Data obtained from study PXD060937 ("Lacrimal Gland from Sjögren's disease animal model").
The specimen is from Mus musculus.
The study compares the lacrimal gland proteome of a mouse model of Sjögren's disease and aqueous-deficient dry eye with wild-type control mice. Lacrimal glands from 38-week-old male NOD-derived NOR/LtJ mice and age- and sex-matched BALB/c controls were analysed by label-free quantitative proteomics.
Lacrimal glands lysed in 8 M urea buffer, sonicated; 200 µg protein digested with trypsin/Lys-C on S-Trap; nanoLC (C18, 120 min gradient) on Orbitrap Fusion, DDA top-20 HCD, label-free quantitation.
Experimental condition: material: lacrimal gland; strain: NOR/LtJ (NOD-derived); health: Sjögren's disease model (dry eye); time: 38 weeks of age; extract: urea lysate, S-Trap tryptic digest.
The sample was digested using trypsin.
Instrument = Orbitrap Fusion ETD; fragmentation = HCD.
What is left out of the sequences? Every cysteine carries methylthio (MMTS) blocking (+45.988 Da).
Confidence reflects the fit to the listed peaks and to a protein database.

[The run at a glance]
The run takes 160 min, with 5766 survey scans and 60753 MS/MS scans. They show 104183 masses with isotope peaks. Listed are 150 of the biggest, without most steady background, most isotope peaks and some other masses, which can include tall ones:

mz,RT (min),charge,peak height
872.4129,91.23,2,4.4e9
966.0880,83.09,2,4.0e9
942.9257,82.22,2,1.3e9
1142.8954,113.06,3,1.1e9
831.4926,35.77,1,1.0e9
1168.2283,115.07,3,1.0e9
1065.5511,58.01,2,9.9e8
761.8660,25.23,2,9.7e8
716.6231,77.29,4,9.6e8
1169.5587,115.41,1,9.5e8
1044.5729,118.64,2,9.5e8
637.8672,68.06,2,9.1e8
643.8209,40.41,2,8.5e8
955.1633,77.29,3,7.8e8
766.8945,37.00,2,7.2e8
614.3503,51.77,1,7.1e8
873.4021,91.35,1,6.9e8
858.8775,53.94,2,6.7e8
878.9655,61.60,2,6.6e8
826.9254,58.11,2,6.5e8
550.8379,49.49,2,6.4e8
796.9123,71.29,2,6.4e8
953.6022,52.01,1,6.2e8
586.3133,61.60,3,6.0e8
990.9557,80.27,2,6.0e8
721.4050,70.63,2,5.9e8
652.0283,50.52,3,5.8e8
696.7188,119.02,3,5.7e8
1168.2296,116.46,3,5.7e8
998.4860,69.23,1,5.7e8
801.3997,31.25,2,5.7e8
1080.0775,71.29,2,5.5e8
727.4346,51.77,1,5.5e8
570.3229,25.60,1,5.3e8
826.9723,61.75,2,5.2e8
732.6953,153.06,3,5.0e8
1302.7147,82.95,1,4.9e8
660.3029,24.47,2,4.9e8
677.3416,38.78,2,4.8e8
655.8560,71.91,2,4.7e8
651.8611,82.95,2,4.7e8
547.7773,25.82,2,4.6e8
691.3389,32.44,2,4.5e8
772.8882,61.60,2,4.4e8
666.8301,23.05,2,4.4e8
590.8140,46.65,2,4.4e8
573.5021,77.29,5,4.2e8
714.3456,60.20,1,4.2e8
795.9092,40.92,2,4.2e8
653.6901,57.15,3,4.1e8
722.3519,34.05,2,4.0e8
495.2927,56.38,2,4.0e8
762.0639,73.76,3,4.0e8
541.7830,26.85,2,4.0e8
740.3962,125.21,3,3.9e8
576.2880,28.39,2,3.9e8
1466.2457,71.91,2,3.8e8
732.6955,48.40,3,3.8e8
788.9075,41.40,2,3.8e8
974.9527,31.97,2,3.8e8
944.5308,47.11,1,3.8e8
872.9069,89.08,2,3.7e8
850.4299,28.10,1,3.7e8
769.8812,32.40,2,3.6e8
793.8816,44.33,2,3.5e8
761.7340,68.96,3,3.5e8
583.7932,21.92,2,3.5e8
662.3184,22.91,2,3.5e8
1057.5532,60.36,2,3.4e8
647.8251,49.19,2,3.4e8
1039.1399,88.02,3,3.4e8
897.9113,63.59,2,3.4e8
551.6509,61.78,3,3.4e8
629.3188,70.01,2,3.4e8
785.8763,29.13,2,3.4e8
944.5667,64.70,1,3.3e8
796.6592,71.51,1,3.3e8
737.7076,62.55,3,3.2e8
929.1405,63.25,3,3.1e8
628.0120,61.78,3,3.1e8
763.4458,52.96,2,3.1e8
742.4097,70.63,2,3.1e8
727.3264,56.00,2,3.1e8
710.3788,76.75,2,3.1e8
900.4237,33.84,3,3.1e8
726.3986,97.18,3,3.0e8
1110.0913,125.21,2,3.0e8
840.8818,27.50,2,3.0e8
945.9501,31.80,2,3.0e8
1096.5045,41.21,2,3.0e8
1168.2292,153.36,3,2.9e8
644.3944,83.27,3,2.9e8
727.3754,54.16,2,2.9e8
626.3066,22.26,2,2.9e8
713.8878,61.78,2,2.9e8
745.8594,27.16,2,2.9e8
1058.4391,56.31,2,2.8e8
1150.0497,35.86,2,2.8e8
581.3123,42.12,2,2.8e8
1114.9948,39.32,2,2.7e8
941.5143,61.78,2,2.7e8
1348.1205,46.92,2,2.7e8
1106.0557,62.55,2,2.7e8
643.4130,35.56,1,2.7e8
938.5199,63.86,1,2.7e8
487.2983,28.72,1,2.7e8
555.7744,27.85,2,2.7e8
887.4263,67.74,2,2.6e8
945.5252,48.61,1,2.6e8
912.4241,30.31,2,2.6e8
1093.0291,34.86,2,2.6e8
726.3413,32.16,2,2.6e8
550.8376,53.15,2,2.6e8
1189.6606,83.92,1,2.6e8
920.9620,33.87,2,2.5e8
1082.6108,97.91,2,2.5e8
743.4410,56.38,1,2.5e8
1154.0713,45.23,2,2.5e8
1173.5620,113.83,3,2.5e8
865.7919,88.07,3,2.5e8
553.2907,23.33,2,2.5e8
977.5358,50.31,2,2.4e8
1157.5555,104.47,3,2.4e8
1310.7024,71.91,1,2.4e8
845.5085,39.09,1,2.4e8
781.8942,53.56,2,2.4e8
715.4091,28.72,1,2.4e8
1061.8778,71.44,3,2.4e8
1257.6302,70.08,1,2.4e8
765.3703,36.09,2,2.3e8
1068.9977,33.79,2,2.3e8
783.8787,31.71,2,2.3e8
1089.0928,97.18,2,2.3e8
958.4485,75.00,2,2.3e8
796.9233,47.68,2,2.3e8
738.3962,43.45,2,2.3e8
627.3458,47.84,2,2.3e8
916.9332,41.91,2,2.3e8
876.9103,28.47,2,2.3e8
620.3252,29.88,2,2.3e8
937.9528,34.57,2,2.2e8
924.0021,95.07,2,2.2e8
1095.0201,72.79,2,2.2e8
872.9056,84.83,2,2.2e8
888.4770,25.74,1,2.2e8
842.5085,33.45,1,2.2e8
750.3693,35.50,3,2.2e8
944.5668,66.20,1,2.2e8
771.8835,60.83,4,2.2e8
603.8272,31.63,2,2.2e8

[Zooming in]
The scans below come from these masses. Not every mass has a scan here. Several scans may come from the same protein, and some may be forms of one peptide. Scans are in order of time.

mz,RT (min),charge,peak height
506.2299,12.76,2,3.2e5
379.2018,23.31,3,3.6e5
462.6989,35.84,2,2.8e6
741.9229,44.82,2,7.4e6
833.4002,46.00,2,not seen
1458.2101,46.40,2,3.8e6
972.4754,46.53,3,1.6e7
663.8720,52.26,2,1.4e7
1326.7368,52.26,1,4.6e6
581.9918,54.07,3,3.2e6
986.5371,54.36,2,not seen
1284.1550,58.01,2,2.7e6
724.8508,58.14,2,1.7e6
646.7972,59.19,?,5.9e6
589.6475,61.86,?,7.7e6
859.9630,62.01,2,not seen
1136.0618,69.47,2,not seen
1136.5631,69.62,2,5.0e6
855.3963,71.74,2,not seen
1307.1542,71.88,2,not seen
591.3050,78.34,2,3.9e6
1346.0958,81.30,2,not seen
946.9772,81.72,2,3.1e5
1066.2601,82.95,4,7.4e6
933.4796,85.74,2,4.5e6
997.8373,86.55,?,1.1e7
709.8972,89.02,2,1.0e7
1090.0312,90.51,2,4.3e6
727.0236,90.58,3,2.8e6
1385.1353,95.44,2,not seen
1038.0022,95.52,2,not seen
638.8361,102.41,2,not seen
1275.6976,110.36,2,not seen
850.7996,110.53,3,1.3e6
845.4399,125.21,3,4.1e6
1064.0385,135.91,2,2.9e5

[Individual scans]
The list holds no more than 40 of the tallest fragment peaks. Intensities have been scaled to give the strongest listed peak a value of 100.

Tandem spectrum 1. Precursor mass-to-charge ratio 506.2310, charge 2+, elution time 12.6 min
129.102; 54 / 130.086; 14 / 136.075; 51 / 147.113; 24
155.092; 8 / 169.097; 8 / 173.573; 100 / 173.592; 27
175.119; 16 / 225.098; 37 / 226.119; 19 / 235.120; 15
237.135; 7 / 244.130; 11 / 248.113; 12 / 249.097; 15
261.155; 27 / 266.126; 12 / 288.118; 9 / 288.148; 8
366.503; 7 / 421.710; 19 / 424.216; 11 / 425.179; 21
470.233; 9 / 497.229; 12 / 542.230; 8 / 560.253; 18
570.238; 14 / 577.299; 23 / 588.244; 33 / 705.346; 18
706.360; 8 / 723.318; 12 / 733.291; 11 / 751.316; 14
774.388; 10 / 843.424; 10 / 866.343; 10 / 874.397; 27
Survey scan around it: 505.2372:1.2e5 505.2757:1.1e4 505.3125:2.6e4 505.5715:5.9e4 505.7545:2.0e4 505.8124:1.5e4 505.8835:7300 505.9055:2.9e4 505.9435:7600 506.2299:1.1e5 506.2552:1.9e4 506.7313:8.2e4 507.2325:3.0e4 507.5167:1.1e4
Explained peaks: 129.102 -> y1-H2O, 136.075 -> imm. Y, 225.098 -> b2, 588.244 -> b5, 261.155 -> y2, 874.397 -> y7, 147.113 -> y1, 425.179 -> b4, 130.086 -> y1-NH3, 751.316 -> b6, 570.238 -> b5-H2O, 497.229 -> precursor-H2O++, 244.130 -> y2-NH3, 424.216 -> y3, 733.291 -> b6-H2O, 288.118 -> internal SAE
Likeliest peptide: HSAEYYNK
Confidence in the match: 99%

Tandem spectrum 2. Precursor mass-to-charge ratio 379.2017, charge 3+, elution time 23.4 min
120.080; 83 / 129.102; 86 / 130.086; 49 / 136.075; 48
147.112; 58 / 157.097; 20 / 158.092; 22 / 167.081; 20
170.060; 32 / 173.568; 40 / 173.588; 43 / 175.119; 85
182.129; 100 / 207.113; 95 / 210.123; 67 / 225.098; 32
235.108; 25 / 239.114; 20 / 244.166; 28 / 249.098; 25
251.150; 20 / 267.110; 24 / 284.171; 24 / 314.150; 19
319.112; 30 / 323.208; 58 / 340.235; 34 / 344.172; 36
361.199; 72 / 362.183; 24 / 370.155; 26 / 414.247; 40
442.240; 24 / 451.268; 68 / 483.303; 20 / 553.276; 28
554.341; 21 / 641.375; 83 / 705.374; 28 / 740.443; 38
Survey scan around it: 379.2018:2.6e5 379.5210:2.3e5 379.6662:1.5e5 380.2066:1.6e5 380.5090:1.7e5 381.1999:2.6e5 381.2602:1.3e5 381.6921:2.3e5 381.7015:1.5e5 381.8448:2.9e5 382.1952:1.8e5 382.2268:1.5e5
Explained peaks: 129.102 -> y1-H2O, 120.080 -> imm. F, 641.375 -> y6-CH4SO, 147.112 -> y1, 130.086 -> y1-NH3, 740.443 -> y7-CH4SO, 244.166 -> y2, 705.374 -> y6, 554.341 -> y5-CH4SO, 167.081 -> b2-H2O, 157.097 -> a2, 483.303 -> y4-CH4SO, 314.150 -> b3-H2O
Likeliest peptide: PSFVSAM[Oxidation]RPK
Confidence in the match: 60%
Other candidates: another sequence or form 40%

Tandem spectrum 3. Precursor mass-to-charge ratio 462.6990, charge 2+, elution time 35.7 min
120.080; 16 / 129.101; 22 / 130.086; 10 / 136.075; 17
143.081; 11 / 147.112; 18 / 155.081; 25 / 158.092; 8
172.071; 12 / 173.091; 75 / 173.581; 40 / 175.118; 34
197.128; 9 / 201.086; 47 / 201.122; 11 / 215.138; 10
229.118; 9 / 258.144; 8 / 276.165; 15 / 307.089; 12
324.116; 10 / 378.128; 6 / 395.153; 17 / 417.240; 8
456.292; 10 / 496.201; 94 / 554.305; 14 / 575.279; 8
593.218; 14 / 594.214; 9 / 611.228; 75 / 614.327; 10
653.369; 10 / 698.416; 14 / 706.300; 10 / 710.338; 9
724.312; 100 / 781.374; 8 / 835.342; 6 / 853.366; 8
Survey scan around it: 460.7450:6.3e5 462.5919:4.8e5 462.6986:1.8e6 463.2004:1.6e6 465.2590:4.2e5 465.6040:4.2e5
Explained peaks: 724.312 -> y6, 496.201 -> y4, 611.228 -> y5, 173.091 -> a2, 201.086 -> b2, 175.118 -> y1, 395.153 -> y3, 593.218 -> y5-H2O, 307.089 -> y2-NH3, 201.122 -> internal LD-CO, 324.116 -> y2, 706.300 -> y6-H2O, 229.118 -> internal LD, 158.092 -> y1-NH3, 835.342 -> y7-H2O, 378.128 -> y3-NH3
Likeliest peptide: AELDTACR
Confidence in the match: 99%

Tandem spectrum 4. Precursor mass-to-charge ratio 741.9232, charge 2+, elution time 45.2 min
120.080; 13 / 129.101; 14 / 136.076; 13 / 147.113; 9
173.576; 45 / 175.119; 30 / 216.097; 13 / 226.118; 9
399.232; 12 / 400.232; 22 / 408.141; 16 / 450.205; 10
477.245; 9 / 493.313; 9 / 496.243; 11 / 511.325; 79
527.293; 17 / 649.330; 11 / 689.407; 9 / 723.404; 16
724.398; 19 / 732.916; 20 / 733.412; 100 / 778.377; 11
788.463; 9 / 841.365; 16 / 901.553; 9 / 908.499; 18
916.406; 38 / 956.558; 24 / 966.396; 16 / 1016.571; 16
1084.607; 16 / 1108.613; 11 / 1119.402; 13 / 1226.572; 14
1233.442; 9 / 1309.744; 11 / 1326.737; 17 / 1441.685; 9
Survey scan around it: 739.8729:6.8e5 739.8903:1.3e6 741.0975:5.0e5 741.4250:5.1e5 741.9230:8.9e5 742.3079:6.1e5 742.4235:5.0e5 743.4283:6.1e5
Explained peaks: 733.412 -> precursor-NH3++, 175.119 -> y1, 956.558 -> y9, 732.916 -> precursor-H2O++, 908.499 -> b8, 1326.737 -> y12, 527.293 -> b4, 1084.607 -> y10, 399.232 -> b3, 1108.613 -> b10
Likeliest peptide: RLEQPNVAISLSR
Confidence in the match: 99%

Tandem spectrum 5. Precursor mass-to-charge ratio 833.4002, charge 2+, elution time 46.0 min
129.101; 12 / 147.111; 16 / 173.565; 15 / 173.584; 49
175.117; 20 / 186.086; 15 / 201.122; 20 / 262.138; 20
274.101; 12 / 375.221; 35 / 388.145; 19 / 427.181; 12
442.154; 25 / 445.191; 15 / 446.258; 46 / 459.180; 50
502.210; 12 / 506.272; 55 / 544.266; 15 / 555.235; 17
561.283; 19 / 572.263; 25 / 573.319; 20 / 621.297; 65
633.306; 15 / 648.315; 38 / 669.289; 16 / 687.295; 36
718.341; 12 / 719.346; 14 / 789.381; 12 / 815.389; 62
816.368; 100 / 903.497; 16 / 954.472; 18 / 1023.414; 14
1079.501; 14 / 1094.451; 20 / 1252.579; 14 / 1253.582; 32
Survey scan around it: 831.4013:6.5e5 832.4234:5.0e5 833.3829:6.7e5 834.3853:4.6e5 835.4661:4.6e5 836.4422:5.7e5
Explained peaks: -
Likeliest peptide: none found

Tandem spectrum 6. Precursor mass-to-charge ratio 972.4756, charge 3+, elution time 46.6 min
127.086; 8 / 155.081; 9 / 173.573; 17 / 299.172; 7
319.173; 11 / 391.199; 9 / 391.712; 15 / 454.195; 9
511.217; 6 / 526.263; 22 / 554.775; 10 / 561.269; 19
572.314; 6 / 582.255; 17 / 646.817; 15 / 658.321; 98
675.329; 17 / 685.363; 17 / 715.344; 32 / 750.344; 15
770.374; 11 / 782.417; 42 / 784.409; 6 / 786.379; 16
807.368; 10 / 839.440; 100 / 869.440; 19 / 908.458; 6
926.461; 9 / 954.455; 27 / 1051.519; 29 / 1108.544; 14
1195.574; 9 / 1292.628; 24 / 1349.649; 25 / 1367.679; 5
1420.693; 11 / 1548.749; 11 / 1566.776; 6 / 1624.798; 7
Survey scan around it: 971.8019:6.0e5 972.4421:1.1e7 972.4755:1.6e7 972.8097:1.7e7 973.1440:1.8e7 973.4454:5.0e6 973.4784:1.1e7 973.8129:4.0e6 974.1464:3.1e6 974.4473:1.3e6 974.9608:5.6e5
Explained peaks: -
Likeliest peptide: unknown

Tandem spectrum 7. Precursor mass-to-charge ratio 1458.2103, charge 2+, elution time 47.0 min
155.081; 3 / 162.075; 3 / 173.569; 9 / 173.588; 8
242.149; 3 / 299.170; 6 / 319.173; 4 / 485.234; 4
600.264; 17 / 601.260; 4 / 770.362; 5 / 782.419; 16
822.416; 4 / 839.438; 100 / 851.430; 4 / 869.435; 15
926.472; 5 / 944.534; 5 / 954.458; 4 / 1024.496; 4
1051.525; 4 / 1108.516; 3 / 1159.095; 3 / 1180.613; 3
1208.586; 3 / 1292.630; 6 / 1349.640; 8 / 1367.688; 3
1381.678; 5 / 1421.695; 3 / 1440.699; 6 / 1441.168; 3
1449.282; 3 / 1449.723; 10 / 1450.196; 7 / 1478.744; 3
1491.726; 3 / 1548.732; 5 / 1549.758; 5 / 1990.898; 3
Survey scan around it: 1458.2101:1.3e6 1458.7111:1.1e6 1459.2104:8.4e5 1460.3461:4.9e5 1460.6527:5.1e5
Explained peaks: 1349.640 -> b13, 1292.630 -> b12, 822.416 -> y7, 1421.695 -> y26++, 1108.516 -> b22-H2O++, 1990.898 -> y19-NH3
Likeliest peptide: AEGKLFM[Oxidation]LGSQNGSQGLDLEAARLSCR selected as M+2
Confidence in the match: 60%
Other candidates: another sequence or form 40%

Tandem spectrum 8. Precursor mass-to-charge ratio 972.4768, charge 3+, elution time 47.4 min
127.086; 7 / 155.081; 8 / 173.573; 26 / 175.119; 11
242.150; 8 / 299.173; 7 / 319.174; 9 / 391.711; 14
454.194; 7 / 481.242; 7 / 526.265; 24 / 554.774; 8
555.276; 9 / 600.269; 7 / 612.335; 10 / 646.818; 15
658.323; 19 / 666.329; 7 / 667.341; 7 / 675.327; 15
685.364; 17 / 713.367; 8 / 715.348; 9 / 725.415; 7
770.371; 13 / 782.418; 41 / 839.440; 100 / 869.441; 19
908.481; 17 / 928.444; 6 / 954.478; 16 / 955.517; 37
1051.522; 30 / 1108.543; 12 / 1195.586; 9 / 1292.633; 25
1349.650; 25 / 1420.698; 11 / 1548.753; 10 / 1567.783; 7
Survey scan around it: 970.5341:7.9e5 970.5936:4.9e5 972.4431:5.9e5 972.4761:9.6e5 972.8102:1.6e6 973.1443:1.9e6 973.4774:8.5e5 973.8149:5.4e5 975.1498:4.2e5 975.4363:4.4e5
Explained peaks: -
Likeliest peptide: none found

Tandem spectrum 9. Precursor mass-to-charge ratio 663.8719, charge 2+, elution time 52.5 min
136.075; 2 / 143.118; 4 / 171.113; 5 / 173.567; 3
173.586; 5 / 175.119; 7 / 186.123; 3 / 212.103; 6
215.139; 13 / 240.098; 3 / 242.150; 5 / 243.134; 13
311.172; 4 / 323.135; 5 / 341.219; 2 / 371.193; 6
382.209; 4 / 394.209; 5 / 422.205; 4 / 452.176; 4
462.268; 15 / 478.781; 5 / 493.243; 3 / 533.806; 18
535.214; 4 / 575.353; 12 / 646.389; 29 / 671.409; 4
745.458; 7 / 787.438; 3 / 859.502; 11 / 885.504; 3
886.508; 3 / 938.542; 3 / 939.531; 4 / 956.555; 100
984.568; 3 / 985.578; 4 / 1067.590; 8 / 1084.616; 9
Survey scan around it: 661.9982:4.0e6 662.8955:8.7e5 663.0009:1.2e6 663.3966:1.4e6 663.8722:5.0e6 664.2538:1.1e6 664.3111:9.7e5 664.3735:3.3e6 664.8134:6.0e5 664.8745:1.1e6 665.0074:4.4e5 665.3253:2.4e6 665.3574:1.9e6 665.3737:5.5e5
Against scan 4, this peptide measures about 156.10 Da lighter. Shared peaks include scan 4's y1, y9 and y10. Moved by the same mass: scan 4's b3 to 243.134 (b2 here), b4 to 371.193 (b3 here).
Explained peaks: 956.555 -> y9, 646.389 -> y6, 533.806 -> y10-H2O++, 462.268 -> y4, 215.139 -> a2, 243.134 -> b2, 575.353 -> y5, 859.502 -> y8, 1084.616 -> y10, 1067.590 -> y10-NH3, 745.458 -> y7, 175.119 -> y1, 212.103 -> internal PN, 371.193 -> b3, 171.113 -> internal VA, 478.781 -> y9++, 311.172 -> internal PNV, 939.531 -> y9-NH3, 382.209 -> internal PNVA, 143.118 -> internal VA-CO, 938.542 -> y9-H2O
Likeliest peptide: LEQPNVAISLSR
Confidence in the match: 99%

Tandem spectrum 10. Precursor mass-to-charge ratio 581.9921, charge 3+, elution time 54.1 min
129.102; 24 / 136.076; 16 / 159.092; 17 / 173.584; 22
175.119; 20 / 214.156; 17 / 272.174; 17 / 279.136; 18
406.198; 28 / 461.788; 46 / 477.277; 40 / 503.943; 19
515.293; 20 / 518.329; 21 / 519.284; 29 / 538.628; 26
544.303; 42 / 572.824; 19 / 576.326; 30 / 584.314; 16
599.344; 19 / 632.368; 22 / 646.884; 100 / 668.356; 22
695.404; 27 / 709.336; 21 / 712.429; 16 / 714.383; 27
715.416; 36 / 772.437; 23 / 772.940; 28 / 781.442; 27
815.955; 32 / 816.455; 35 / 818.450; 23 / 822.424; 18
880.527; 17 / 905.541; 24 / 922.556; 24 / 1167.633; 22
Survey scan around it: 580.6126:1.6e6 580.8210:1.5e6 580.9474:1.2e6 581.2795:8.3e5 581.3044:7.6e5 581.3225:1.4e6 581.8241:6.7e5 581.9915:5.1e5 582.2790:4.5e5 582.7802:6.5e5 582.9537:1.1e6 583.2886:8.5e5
Explained peaks: 646.884 -> y11++, 461.788 -> y8++, 544.303 -> y14+++, 477.277 -> y12+++, 715.416 -> y12++, 816.455 -> y14++ isotope, 815.955 -> y14++, 576.326 -> precursor-NH3+++, 772.940 -> y13++ isotope, 695.404 -> y6-NH3, 922.556 -> y8, 905.541 -> y8-NH3, 772.437 -> y13++, 709.336 -> b6, 518.329 -> y9++, 175.119 -> y1, 515.293 -> y13+++, 599.344 -> y5, 822.424 -> b7, 272.174 -> y2, 712.429 -> y6
Likeliest peptide: ISNHEQLPILGNRPR
Confidence in the match: 99%

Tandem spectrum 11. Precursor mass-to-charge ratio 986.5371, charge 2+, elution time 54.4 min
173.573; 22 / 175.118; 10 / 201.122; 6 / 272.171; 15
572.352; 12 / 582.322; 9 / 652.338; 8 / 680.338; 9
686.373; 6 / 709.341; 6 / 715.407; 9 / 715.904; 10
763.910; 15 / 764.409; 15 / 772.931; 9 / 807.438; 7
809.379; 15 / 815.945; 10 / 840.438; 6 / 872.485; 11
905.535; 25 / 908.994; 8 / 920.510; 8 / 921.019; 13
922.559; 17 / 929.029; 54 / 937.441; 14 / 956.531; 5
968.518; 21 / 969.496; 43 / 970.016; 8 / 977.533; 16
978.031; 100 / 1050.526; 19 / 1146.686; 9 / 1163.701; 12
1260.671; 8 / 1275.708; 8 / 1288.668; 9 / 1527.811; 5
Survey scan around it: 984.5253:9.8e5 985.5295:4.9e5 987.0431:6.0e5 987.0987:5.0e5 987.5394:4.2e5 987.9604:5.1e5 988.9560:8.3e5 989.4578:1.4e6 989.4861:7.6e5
Relative to scan 10, the neutral mass is about 228.11 Da heavier. The peaks in common include scan 10's y1, y2, y8, y12++ and y14++. Shifted by that mass: scan 10's b6 to 937.441 (b8 here), b7 to 1050.526 (b9 here).
Explained peaks: 978.031 -> precursor-NH3++, 929.029 -> y16++, 905.535 -> y8-NH3, 1050.526 -> b9, 922.559 -> y8, 977.533 -> precursor-H2O++, 764.409 -> b14-H2O++ isotope, 809.379 -> b7, 763.910 -> b14-H2O++, 272.171 -> y2, 937.441 -> b8, 921.019 -> y16-NH3++ isotope, 1163.701 -> y10, 872.485 -> y15++, 175.118 -> y1, 715.904 -> y12++ isotope, 815.945 -> y14++, 680.338 -> b6, 715.407 -> y12++, 1146.686 -> y10-NH3, 1260.671 -> b11, 652.338 -> a6, 1275.708 -> y11-NH3, 920.510 -> y16-NH3++, 807.438 -> y14-NH3++, 201.122 -> a2
Likeliest peptide: DLISNHEQLPILGNRPR
Confidence in the match: 99%

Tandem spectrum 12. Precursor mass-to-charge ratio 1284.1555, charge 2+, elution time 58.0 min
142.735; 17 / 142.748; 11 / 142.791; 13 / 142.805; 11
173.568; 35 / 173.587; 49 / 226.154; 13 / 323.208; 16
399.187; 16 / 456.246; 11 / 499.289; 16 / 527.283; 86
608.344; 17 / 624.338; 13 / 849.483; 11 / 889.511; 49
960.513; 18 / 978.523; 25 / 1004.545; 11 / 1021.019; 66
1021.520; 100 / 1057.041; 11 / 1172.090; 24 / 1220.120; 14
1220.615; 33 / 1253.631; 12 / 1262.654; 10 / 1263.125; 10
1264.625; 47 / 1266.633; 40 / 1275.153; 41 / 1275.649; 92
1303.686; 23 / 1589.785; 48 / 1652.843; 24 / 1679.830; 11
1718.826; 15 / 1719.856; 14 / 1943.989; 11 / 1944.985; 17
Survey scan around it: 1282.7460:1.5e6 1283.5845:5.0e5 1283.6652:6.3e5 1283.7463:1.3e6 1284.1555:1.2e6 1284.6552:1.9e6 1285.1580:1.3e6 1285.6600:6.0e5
Explained peaks: 1021.520 -> y19++ isotope, 1275.649 -> precursor-NH3++, 527.283 -> b5, 1021.019 -> y19++, 889.511 -> y9, 1589.785 -> y15, 1264.625 -> y12, 1275.153 -> precursor-H2O++, 1220.615 -> y23++ isotope, 978.523 -> b9, 1303.686 -> b12, 960.513 -> b9-H2O, 1944.985 -> y18 isotope, 399.187 -> internal PTEA, 499.289 -> a5, 323.208 -> internal PPK, 1718.826 -> y16, 1220.120 -> y23++, 624.338 -> b6, 226.154 -> b2, 1943.989 -> y18, 849.483 -> b8, 1004.545 -> y10, 456.246 -> b4
Likeliest peptide: KPTEAPPKEPLDMEDLSSGLGVTR
Confidence in the match: 90%

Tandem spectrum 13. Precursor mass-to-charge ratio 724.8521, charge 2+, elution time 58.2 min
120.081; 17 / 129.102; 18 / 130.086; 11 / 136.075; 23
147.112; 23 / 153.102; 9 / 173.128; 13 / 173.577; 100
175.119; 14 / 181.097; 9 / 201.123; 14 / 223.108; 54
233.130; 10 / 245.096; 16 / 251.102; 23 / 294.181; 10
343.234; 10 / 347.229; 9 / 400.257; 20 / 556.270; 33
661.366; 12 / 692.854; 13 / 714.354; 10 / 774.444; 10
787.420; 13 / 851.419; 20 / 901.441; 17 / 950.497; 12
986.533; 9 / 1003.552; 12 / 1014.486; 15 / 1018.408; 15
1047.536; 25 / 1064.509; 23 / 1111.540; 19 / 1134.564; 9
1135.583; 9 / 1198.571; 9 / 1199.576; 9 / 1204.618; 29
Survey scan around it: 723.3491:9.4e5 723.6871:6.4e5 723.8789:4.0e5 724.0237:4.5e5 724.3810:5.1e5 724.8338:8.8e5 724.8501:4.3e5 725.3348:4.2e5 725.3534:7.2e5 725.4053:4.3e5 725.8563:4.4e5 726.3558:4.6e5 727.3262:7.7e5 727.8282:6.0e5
Explained peaks: 1204.618 -> y11, 147.112 -> y1, 400.257 -> y4, 129.102 -> y1-H2O, 245.096 -> b2, 692.854 -> precursor-CH4SO++, 130.086 -> y1-NH3, 343.234 -> y3, 181.097 -> b2-CH4SO, 986.533 -> y9
Likeliest peptide: PM[Oxidation]SMDNMLLGPVK
Confidence in the match: 55%
Other candidates: P[Oxidation]MSMDNMLLGPVK 30%; another sequence or form 15%
The peaks do not settle the modification site.

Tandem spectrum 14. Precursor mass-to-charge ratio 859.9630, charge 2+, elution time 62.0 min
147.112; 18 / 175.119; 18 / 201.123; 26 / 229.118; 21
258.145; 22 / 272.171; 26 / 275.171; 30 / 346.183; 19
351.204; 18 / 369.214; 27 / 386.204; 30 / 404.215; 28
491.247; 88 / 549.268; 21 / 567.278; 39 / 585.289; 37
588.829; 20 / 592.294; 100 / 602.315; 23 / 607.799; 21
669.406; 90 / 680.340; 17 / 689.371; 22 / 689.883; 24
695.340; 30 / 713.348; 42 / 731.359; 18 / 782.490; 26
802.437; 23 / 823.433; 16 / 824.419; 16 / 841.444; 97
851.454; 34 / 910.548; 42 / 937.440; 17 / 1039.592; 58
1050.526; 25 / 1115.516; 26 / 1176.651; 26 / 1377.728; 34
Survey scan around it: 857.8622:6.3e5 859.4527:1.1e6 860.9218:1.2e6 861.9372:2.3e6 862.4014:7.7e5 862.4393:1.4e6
Against scan 11, this peptide measures about 253.15 Da lighter. The peaks in common include that scan's b6, b8, b9 and y1. Moved by the same mass, divided by the ion's charge: scan 11's y8 to 669.406 (y6 here), y10 to 910.548 (y8 here), y12++ to 588.829 (y10++ here), y14++ to 689.371 (y12++ here).
Explained peaks: 669.406 -> y6, 1039.592 -> y9, 910.548 -> y8, 851.454 -> precursor-NH3++, 1377.728 -> y12, 782.490 -> y7, 1176.651 -> y10, 201.123 -> a2, 1050.526 -> b9, 689.371 -> y12++, 229.118 -> b2, 588.829 -> y10++, 346.183 -> y3, 175.119 -> y1, 937.440 -> b8, 680.340 -> b6
Likeliest peptide: DLISNHEQLPILGNR
Confidence in the match: 99%

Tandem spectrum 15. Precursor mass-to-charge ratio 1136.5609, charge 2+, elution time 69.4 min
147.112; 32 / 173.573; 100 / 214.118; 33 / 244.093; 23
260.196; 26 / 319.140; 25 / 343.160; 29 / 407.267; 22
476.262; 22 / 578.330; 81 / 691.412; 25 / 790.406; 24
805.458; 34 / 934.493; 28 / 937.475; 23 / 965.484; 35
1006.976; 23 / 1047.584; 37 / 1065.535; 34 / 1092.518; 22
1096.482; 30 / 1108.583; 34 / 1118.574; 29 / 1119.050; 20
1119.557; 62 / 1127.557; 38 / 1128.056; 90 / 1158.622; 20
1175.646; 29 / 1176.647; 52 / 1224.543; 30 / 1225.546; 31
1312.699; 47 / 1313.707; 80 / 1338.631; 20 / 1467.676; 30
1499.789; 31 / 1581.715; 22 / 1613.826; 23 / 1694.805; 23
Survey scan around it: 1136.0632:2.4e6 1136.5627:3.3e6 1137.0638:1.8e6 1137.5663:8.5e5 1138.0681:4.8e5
Explained peaks: 1128.056 -> precursor-NH3++, 578.330 -> y5, 1313.707 -> y11, 1176.647 -> y10, 1127.557 -> precursor-H2O++, 1047.584 -> y9, 965.484 -> y16++, 805.458 -> y7, 214.118 -> b2, 147.112 -> y1, 1499.789 -> y12, 1225.546 -> b10, 1467.676 -> b12, 1096.482 -> b9, 343.160 -> b3, 934.493 -> y8, 260.196 -> y2, 691.412 -> y6, 319.140 -> internal GNF, 1694.805 -> b14, 1613.826 -> y13, 1006.976 -> b17++, 244.093 -> internal NE, 407.267 -> y3, 1581.715 -> b13, 1338.631 -> b11, 1158.622 -> y10-H2O
Likeliest peptide: VNESTQNWHQ[Deamidated]LENIGNFIK
Confidence in the match: 80%
Other candidates: VNESTQN[Deamidated]WHQLENIGNFIK 5%
The peaks do not settle the modification site.

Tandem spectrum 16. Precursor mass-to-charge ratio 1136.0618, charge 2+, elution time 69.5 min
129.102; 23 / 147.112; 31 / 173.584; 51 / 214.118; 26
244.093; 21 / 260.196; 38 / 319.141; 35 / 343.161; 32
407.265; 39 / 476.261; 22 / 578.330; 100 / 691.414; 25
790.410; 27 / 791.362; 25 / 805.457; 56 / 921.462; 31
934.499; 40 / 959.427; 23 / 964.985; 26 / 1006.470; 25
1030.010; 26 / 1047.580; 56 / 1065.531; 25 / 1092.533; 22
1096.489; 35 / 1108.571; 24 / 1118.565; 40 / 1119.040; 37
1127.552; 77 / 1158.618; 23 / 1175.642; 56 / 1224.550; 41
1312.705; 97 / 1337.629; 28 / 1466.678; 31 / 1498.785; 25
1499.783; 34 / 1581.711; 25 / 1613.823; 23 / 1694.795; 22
Explained peaks: 578.330 -> y5, 1312.705 -> y11, 1127.552 -> precursor-NH3++, 1047.580 -> y9, 1175.642 -> y10, 805.457 -> y7, 1224.550 -> b10, 934.499 -> y8, 407.265 -> y3, 260.196 -> y2, 319.141 -> internal GNF, 1096.489 -> b9, 1499.783 -> y12 isotope, 343.161 -> b3, 1466.678 -> b12, 921.462 -> y15++, 147.112 -> y1, 1337.629 -> b11, 214.118 -> b2, 964.985 -> y16++, 1498.785 -> y12, 1006.470 -> b17++, 691.414 -> y6, 1158.618 -> y10-NH3, 959.427 -> b8, 129.102 -> y1-H2O, 244.093 -> internal NE
Likeliest peptide: VNESTQNWHQLENIGNFIK
Confidence in the match: 99%

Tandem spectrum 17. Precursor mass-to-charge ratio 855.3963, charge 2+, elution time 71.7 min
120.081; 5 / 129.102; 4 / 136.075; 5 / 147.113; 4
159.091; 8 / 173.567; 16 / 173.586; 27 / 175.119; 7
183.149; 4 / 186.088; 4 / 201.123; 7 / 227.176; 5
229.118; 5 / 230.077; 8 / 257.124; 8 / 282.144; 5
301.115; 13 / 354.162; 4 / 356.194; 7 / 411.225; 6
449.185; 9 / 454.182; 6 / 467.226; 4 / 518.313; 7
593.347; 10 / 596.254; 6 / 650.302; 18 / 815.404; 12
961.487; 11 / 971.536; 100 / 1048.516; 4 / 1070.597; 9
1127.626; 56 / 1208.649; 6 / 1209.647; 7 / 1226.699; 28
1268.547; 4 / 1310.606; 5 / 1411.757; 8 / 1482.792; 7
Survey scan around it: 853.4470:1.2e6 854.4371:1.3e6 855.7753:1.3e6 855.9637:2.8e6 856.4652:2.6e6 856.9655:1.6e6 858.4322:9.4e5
Explained peaks: 650.302 -> y6, 301.115 -> b3, 961.487 -> y9, 230.077 -> b2, 454.182 -> y4, 1310.606 -> y12, 120.081 -> imm. F, 1048.516 -> y10, 129.102 -> y1-H2O, 147.113 -> y1
Likeliest peptide: NDAVDFSPTLPVTCGK
Confidence in the match: 99%
Likely co-fragmented peptide: EVAGQVGVPLQDLMVR (2+, m/z 855.96): 175.119 -> y1, 229.118 -> b2, 518.313 -> y4, 971.536 -> y8, 1070.597 -> y9, 1127.626 -> y10, 1226.699 -> y11

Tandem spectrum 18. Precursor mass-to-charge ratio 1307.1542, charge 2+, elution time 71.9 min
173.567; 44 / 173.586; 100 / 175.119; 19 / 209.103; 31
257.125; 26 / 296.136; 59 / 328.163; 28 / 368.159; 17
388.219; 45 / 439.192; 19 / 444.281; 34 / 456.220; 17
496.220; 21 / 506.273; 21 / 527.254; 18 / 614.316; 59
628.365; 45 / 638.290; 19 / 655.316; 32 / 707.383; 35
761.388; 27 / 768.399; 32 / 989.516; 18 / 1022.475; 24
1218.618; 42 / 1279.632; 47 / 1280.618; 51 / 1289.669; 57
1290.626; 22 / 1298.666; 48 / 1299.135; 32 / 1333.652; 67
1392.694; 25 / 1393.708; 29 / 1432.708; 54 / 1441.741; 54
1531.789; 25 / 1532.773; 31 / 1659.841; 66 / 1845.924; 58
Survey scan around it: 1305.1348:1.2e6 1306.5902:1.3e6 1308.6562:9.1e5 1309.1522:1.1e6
Explained peaks: 1333.652 -> y11, 1659.841 -> y15, 1845.924 -> y16, 1432.708 -> y12, 1298.666 -> precursor-NH3++, 1218.618 -> y10, 655.316 -> b8, 768.399 -> b9, 328.163 -> b4, 257.125 -> b3, 1531.789 -> y13, 175.119 -> y1, 638.290 -> b8-NH3, 989.516 -> y8, 527.254 -> b6
Likeliest peptide: AQGAAQGAIWGAVVDTQNTEQTLQR
Confidence in the match: 98%
Likely co-fragmented peptide: AHSPILNTEGTVIGTVTSGCPSPSLK (2+, m/z 1306.66): 209.103 -> b2, 296.136 -> b3, 444.281 -> y4, 506.273 -> b5, 628.365 -> y6, 1022.475 -> y10, 1392.694 -> y14

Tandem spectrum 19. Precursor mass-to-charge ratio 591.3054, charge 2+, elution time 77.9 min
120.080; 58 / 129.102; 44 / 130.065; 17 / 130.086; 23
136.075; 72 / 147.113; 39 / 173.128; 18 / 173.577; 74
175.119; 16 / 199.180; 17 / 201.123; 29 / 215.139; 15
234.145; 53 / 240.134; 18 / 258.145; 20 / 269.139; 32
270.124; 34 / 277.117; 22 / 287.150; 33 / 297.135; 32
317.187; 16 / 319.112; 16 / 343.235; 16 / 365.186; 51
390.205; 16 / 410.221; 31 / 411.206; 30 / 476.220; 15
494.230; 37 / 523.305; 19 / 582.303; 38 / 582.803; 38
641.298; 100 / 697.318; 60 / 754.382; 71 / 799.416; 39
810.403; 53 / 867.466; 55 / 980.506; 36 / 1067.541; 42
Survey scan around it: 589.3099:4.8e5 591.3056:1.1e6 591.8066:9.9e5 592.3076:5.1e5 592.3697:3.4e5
Explained peaks: 641.298 -> y5, 754.382 -> y6, 120.080 -> imm. F, 867.466 -> y7, 234.145 -> y2, 365.186 -> y3, 129.102 -> y1-H2O, 799.416 -> b6-H2O, 147.113 -> y1, 582.803 -> precursor-H2O++ isotope, 582.303 -> precursor-H2O++, 494.230 -> y4, 287.150 -> a2, 297.135 -> b2-H2O, 410.221 -> b3-H2O, 411.206 -> b3-NH3, 130.086 -> y1-NH3, 277.117 -> internal FE, 523.305 -> b4-H2O, 390.205 -> internal LFE, 476.220 -> y4-H2O
Likeliest peptide: QWLLFEMSK
Confidence in the match: 99%
Likely co-fragmented peptide: ISGLIYEETR (2+, m/z 590.81): 175.119 -> y1, 201.123 -> b2, 258.145 -> b3, 697.318 -> y5, 810.403 -> y6, 980.506 -> y8, 1067.541 -> y9

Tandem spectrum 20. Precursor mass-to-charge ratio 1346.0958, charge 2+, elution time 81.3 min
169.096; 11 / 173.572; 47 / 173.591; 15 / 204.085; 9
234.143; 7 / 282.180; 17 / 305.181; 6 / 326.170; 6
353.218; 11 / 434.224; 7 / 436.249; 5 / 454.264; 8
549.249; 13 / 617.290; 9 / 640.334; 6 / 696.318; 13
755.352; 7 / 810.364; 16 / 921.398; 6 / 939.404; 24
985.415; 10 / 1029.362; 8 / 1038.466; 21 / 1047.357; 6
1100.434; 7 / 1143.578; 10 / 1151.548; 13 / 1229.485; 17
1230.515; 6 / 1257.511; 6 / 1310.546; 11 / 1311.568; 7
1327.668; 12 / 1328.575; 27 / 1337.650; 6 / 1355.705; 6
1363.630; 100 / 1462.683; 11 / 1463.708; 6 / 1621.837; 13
Explained peaks: 1363.630 -> y12, 939.404 -> y8, 1038.466 -> y9, 1229.485 -> b12, 282.180 -> b3, 810.364 -> y7, 1151.548 -> y10, 549.249 -> y5, 696.318 -> y6, 169.096 -> b2, 1310.546 -> b13-H2O, 1462.683 -> y13, 353.218 -> b4, 985.415 -> b10, 454.264 -> b5, 1100.434 -> b11, 434.224 -> y4, 234.143 -> y2, 755.352 -> b8, 921.398 -> y8-H2O, 305.181 -> y3, 326.170 -> internal EVP, 640.334 -> b7, 436.249 -> b5-H2O
Likeliest peptide: APLATGEDDDDEVPDLVENFDEASK
Confidence in the match: 99%

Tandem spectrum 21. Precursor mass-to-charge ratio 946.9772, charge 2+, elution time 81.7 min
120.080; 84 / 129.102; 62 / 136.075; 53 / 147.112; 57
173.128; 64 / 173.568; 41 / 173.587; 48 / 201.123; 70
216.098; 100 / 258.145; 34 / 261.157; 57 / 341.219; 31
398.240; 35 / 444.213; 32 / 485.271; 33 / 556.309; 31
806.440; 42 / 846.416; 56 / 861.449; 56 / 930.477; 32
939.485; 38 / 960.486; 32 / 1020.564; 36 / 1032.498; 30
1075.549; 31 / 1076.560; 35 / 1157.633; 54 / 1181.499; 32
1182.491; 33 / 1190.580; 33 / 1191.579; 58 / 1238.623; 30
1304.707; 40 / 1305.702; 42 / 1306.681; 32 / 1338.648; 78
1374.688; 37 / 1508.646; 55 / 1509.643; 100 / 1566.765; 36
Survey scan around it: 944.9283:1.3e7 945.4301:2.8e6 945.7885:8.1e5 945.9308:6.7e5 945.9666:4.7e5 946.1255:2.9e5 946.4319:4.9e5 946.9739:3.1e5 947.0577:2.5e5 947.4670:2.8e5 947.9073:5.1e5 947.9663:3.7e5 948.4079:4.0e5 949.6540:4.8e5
Explained peaks: -
Likeliest peptide: no reliable match

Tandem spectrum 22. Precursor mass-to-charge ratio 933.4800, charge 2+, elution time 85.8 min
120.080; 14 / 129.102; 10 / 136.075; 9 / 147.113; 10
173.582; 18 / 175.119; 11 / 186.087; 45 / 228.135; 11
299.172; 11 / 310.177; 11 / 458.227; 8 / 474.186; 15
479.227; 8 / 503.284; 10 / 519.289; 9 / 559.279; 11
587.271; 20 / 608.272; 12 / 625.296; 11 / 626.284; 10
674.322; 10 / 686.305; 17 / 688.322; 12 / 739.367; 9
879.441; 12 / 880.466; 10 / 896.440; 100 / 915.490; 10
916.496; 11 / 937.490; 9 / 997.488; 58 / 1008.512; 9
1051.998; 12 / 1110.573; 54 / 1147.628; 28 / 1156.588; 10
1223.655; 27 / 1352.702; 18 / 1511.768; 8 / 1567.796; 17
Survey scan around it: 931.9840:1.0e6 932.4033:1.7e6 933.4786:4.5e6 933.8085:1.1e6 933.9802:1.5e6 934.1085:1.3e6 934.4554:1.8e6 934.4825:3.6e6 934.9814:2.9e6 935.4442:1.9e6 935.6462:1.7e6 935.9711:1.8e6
Explained peaks: 896.440 -> y7, 997.488 -> y8, 1110.573 -> y9, 186.087 -> b2, 1223.655 -> y10, 587.271 -> internal PLCNI, 1352.702 -> y11, 686.305 -> y5, 1567.796 -> y14, 474.186 -> internal PLCN, 299.172 -> b3, 625.296 -> b7-H2O, 310.177 -> y2, 228.135 -> internal NL, 147.113 -> y1, 626.284 -> b7-NH3, 129.102 -> y1-H2O, 739.367 -> b8-NH3, 136.075 -> imm. Y
Likeliest peptide: ANLGGTEILTPLCNIYK
Confidence in the match: 99%

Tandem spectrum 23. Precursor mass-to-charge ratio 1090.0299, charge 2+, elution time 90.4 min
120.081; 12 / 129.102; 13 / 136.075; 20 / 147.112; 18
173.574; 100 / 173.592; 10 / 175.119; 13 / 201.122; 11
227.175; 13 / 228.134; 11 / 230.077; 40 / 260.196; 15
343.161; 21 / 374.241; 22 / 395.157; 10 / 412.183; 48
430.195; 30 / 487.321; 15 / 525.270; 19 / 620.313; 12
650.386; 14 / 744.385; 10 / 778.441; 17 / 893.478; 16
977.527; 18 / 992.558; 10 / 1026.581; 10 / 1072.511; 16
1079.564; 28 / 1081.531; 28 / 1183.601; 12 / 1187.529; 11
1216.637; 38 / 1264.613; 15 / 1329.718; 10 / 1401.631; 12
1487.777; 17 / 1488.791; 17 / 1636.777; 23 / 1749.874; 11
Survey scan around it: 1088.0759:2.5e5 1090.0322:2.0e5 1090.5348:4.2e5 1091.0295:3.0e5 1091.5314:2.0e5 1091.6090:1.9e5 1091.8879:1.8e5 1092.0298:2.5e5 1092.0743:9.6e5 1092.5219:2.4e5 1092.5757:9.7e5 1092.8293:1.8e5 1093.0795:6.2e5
Explained peaks: 412.183 -> b4-H2O, 230.077 -> b2, 1216.637 -> y10, 430.195 -> b4, 1081.531 -> precursor-NH3++, 1079.564 -> y9, 1636.777 -> y14, 374.241 -> y3, 343.161 -> b3, 136.075 -> imm. Y, 525.270 -> b5-H2O, 147.112 -> y1, 778.441 -> y6, 1488.791 -> y13 isotope, 1487.777 -> y13, 893.478 -> y7, 487.321 -> y4, 260.196 -> y2, 650.386 -> y5, 129.102 -> y1-H2O, 1401.631 -> b13, 1187.529 -> b11, 1749.874 -> y15, 228.134 -> internal LN, 201.122 -> internal LS, 992.558 -> y8, 1329.718 -> y11, 744.385 -> y13++
Likeliest peptide: NDLSICGTLHSVDQYLNIK
Confidence in the match: 99%

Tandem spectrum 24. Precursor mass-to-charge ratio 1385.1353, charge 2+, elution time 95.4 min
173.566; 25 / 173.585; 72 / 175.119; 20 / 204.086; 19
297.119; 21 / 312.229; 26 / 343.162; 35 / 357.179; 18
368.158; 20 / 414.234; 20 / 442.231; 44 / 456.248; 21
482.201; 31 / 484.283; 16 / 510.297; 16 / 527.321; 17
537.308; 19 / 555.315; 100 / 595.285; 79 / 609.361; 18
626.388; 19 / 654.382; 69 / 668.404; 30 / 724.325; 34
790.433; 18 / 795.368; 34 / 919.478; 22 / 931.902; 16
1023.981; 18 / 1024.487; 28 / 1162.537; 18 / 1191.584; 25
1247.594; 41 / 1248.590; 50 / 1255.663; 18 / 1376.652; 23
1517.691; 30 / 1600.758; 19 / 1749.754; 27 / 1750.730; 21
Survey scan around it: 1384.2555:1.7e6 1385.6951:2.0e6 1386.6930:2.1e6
Explained peaks: 595.285 -> b6, 1248.590 -> y11 isotope, 1247.594 -> y11, 795.368 -> b8, 724.325 -> b7, 482.201 -> b5, 297.119 -> b3, 368.158 -> b4, 175.119 -> y1, 357.179 -> internal NLE
Likeliest peptide: [Gln->pyro-Glu]-QGQANLEALLCGGTHGPCSQEILAQR
Confidence in the match: 90%
Likely co-fragmented peptide: AGDVVLVIPFQNPEEQDEGWLMGVK (2+, m/z 1385.69): 343.162 -> b4, 442.231 -> b5, 555.315 -> b6, 654.382 -> b7, 790.433 -> y7, 919.478 -> y8, 1517.691 -> y13

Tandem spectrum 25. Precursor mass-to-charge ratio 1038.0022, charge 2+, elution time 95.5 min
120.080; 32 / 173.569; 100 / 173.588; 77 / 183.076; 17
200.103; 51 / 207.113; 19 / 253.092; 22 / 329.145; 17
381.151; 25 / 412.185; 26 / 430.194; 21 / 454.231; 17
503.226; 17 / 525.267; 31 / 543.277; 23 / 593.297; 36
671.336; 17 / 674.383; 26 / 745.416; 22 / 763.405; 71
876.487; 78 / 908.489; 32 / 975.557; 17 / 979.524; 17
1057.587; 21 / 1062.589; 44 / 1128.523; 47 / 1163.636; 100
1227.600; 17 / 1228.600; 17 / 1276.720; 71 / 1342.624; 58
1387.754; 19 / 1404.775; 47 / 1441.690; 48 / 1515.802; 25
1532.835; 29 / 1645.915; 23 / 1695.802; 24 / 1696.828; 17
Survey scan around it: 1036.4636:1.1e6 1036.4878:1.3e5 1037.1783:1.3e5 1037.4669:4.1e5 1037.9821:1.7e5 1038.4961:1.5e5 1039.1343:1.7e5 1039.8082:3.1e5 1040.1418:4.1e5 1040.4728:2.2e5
Explained peaks: 1342.624 -> y13, 1441.690 -> y14, 1128.523 -> y11, 908.489 -> y9, 120.080 -> imm. F, 674.383 -> y7, 745.416 -> y8, 207.113 -> a2, 979.524 -> y10, 503.226 -> b5-H2O, 1228.600 -> y12 isotope, 1227.600 -> y12
Likeliest peptide: SFANTLVDVCAYAGSGNVLK
Confidence in the match: 90%
Likely co-fragmented peptide: AQETLQQLTSVLGLMESVK (2+, m/z 1038.06): 200.103 -> b2, 329.145 -> b3, 430.194 -> b4, 543.277 -> b5, 593.297 -> y5, 671.336 -> b6, 763.405 -> y7, 876.487 -> y8, 975.557 -> y9, 1062.589 -> y10, 1163.636 -> y11, 1276.720 -> y12, 1532.835 -> y14

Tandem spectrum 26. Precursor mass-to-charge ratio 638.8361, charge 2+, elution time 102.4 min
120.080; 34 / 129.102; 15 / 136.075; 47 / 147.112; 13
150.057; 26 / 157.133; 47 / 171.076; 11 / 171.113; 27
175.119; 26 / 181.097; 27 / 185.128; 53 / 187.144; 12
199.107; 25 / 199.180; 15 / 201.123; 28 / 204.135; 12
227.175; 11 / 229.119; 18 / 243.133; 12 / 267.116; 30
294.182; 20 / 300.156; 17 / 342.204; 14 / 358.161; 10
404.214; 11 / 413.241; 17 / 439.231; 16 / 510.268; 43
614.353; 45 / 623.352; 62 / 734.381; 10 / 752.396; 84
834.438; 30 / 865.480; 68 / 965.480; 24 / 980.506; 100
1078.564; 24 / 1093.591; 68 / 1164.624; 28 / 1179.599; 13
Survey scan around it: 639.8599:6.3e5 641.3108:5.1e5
Explained peaks: 136.075 -> imm. Y, 614.353 -> y6, 834.438 -> y8, 171.113 -> a2, 181.097 -> b2-H2O, 199.107 -> b2, 1078.564 -> y10, 965.480 -> y9, 294.182 -> b3-H2O, 129.102 -> y1-H2O, 147.112 -> y1, 1179.599 -> y11, 204.135 -> y2, 404.214 -> y4
Likeliest peptide: PTLMGYPLAEGK
Confidence in the match: 99%

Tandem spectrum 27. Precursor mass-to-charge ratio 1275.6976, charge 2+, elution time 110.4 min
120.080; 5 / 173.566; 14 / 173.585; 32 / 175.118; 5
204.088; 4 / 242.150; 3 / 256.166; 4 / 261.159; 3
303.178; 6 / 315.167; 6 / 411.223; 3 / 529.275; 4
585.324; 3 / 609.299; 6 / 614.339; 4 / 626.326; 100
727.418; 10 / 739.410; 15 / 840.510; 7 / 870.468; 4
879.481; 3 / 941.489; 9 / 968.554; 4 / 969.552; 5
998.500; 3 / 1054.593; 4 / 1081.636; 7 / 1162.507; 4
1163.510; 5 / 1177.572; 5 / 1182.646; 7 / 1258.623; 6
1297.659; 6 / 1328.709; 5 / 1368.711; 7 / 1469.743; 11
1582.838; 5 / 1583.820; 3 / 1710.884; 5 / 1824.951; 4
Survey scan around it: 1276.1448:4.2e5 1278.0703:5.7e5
Explained peaks: 626.326 -> y5, 739.410 -> y6, 1469.743 -> y13, 727.418 -> b7, 941.489 -> y8, 1368.711 -> y12, 840.510 -> b8, 1081.636 -> b10, 609.299 -> y5-NH3, 303.178 -> y2, 1297.659 -> y11, 1582.838 -> y14, 175.118 -> y1, 1710.884 -> y15, 256.166 -> b3, 529.275 -> y4, 968.554 -> b9, 242.150 -> internal LQ
Likeliest peptide: AALIMQVLQLTADQIAMLPPEQR
Confidence in the match: 99%

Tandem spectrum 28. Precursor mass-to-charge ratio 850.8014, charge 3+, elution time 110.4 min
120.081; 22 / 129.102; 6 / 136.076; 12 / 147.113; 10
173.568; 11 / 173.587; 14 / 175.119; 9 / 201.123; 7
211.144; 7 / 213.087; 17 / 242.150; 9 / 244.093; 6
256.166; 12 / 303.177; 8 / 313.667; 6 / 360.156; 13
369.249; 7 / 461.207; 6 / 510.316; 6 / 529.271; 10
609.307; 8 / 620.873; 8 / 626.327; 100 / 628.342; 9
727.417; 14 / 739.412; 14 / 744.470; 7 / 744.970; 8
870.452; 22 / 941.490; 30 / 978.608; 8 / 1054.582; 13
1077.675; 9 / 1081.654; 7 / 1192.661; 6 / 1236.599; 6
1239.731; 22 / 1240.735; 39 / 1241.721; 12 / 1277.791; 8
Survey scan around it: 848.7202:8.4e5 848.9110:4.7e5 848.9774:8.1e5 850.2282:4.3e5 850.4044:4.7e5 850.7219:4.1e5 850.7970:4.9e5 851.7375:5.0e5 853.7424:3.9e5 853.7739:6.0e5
The same neutral mass as scan 27, at another charge and at about the same time. Shared peaks include that scan's b7, b10, y1, y2, y4, y5, y6 and y8.
Explained peaks: 626.327 -> y5, 941.490 -> y8, 870.452 -> y7, 727.417 -> b7, 739.412 -> y6, 1054.582 -> y9, 256.166 -> b3, 529.271 -> y4, 628.342 -> b6, 175.119 -> y1, 242.150 -> internal LQ, 303.177 -> y2, 609.307 -> y5-NH3, 211.144 -> internal LP, 369.249 -> b4, 1081.654 -> b10, 313.667 -> y5++, 244.093 -> internal DQ
Likeliest peptide: AALIMQVLQLTADQIAMLPPEQR
Confidence in the match: 99%

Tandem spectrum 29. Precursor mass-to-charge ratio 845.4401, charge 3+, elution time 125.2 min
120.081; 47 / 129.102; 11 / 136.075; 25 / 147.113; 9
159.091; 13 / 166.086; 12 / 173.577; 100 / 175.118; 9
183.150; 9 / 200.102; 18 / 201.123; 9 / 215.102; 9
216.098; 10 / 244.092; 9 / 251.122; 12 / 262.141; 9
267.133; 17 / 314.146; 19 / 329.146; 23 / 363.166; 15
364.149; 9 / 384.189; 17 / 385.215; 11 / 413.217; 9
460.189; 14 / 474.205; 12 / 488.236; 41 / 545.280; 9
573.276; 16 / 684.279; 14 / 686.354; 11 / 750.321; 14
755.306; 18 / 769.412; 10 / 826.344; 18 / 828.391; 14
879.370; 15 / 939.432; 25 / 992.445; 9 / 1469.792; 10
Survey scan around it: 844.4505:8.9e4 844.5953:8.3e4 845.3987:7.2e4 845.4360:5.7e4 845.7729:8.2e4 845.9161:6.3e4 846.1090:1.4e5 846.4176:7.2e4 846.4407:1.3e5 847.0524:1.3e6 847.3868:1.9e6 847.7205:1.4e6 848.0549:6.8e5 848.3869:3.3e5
Explained peaks: 120.081 -> imm. F, 939.432 -> y9, 314.146 -> b3, 826.344 -> y8, 200.102 -> b2, 755.306 -> y7, 684.279 -> y6, 129.102 -> y1-H2O, 201.123 -> y2-NH3, 413.217 -> b4, 147.113 -> y1
Likeliest peptide: AQNVPLPVSTLVEFVIAATDCTAK selected as M+1
Confidence in the match: 90%

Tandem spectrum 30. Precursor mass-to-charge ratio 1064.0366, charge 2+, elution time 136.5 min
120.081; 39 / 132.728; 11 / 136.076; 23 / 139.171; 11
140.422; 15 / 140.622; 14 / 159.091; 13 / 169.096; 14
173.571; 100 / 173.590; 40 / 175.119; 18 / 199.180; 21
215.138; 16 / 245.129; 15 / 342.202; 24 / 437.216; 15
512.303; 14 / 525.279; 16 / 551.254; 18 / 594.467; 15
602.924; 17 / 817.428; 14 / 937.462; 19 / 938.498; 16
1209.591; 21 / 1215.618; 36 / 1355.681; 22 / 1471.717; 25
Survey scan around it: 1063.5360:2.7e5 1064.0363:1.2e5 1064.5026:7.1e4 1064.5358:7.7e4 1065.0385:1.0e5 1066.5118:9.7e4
Explained peaks: 120.081 -> imm. F, 1471.717 -> y12, 175.119 -> y1, 215.138 -> b2, 512.303 -> b5
Likeliest peptide: TLPLSGSTFHDQIAM[Oxidation]LSHR
Confidence in the match: 60%
Other candidates: another sequence or form 40%

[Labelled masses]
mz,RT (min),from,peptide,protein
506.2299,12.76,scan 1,HSAEYYNK,H2-Ab1
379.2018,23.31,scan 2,PSFVSAM[Oxidation]RPK (uncertain),"Ces1d, if the peptide is right"
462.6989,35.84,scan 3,AELDTACR,H2-Ab1
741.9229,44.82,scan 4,RLEQPNVAISLSR,H2-Ab1
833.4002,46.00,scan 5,not assigned,-
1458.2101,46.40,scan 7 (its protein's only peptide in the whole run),AEGKLFM[Oxidation]LGSQNGSQGLDLEAARLSCR selected as M+2 (uncertain),"Susd5, if the peptide is right (rests on one peptide)"
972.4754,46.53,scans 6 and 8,not assigned,-
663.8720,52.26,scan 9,LEQPNVAISLSR,H2-Ab1
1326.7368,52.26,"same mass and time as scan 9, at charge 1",LEQPNVAISLSR,H2-Ab1
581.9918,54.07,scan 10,ISNHEQLPILGNRPR,Cd74
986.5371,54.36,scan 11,DLISNHEQLPILGNRPR,Cd74
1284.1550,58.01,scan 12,KPTEAPPKEPLDMEDLSSGLGVTR,a variant or close relative of Cd74
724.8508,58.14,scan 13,PM[Oxidation]SMDNMLLGPVK (site uncertain),Cd74
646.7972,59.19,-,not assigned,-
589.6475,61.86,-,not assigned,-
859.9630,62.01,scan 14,DLISNHEQLPILGNR,Cd74
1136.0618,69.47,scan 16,VNESTQNWHQLENIGNFIK,Cnn1
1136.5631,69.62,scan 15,VNESTQNWHQ[Deamidated]LENIGNFIK (site uncertain),Cnn1
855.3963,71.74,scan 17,NDAVDFSPTLPVTCGK,Sp110
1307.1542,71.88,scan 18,AQGAAQGAIWGAVVDTQNTEQTLQR,Lamb2
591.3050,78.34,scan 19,QWLLFEMSK,Cd74
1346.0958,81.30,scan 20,APLATGEDDDDEVPDLVENFDEASK,Btf3
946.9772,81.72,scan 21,not assigned,-
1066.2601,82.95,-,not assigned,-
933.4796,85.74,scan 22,ANLGGTEILTPLCNIYK,Vwa5a
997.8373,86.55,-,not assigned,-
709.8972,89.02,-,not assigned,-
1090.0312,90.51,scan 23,NDLSICGTLHSVDQYLNIK,Lsm2
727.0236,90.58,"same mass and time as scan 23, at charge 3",NDLSICGTLHSVDQYLNIK,Lsm2
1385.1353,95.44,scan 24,[Gln->pyro-Glu]-QGQANLEALLCGGTHGPCSQEILAQR,Mzb1
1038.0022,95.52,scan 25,SFANTLVDVCAYAGSGNVLK,Psmd2
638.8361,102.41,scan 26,PTLMGYPLAEGK,Ces1d
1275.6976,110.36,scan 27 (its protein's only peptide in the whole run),AALIMQVLQLTADQIAMLPPEQR,Cstf2 (or a close relative) (rests on one peptide)
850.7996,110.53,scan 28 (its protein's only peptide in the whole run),AALIMQVLQLTADQIAMLPPEQR,Cstf2 (or a close relative) (rests on one peptide)
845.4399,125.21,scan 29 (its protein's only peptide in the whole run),AQNVPLPVSTLVEFVIAATDCTAK selected as M+1,Ahsg (rests on one peptide)
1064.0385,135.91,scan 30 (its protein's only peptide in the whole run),TLPLSGSTFHDQIAM[Oxidation]LSHR (uncertain),"Adar, if the peptide is right (rests on one peptide)"

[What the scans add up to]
- Scans 1, 3, 4 and 9: 4 peptides of Ig-like domain-containing protein (H2-Ab1, Q3TBE1). These scans cover residues 83-90, 98-105 and 119-131 of its 263 residues.
- Scans 10, 11, 12, 13, 14 and 19: 6 peptides of H-2 class II histocompatibility antigen gamma chain (Cd74, P04441) or of its close relatives.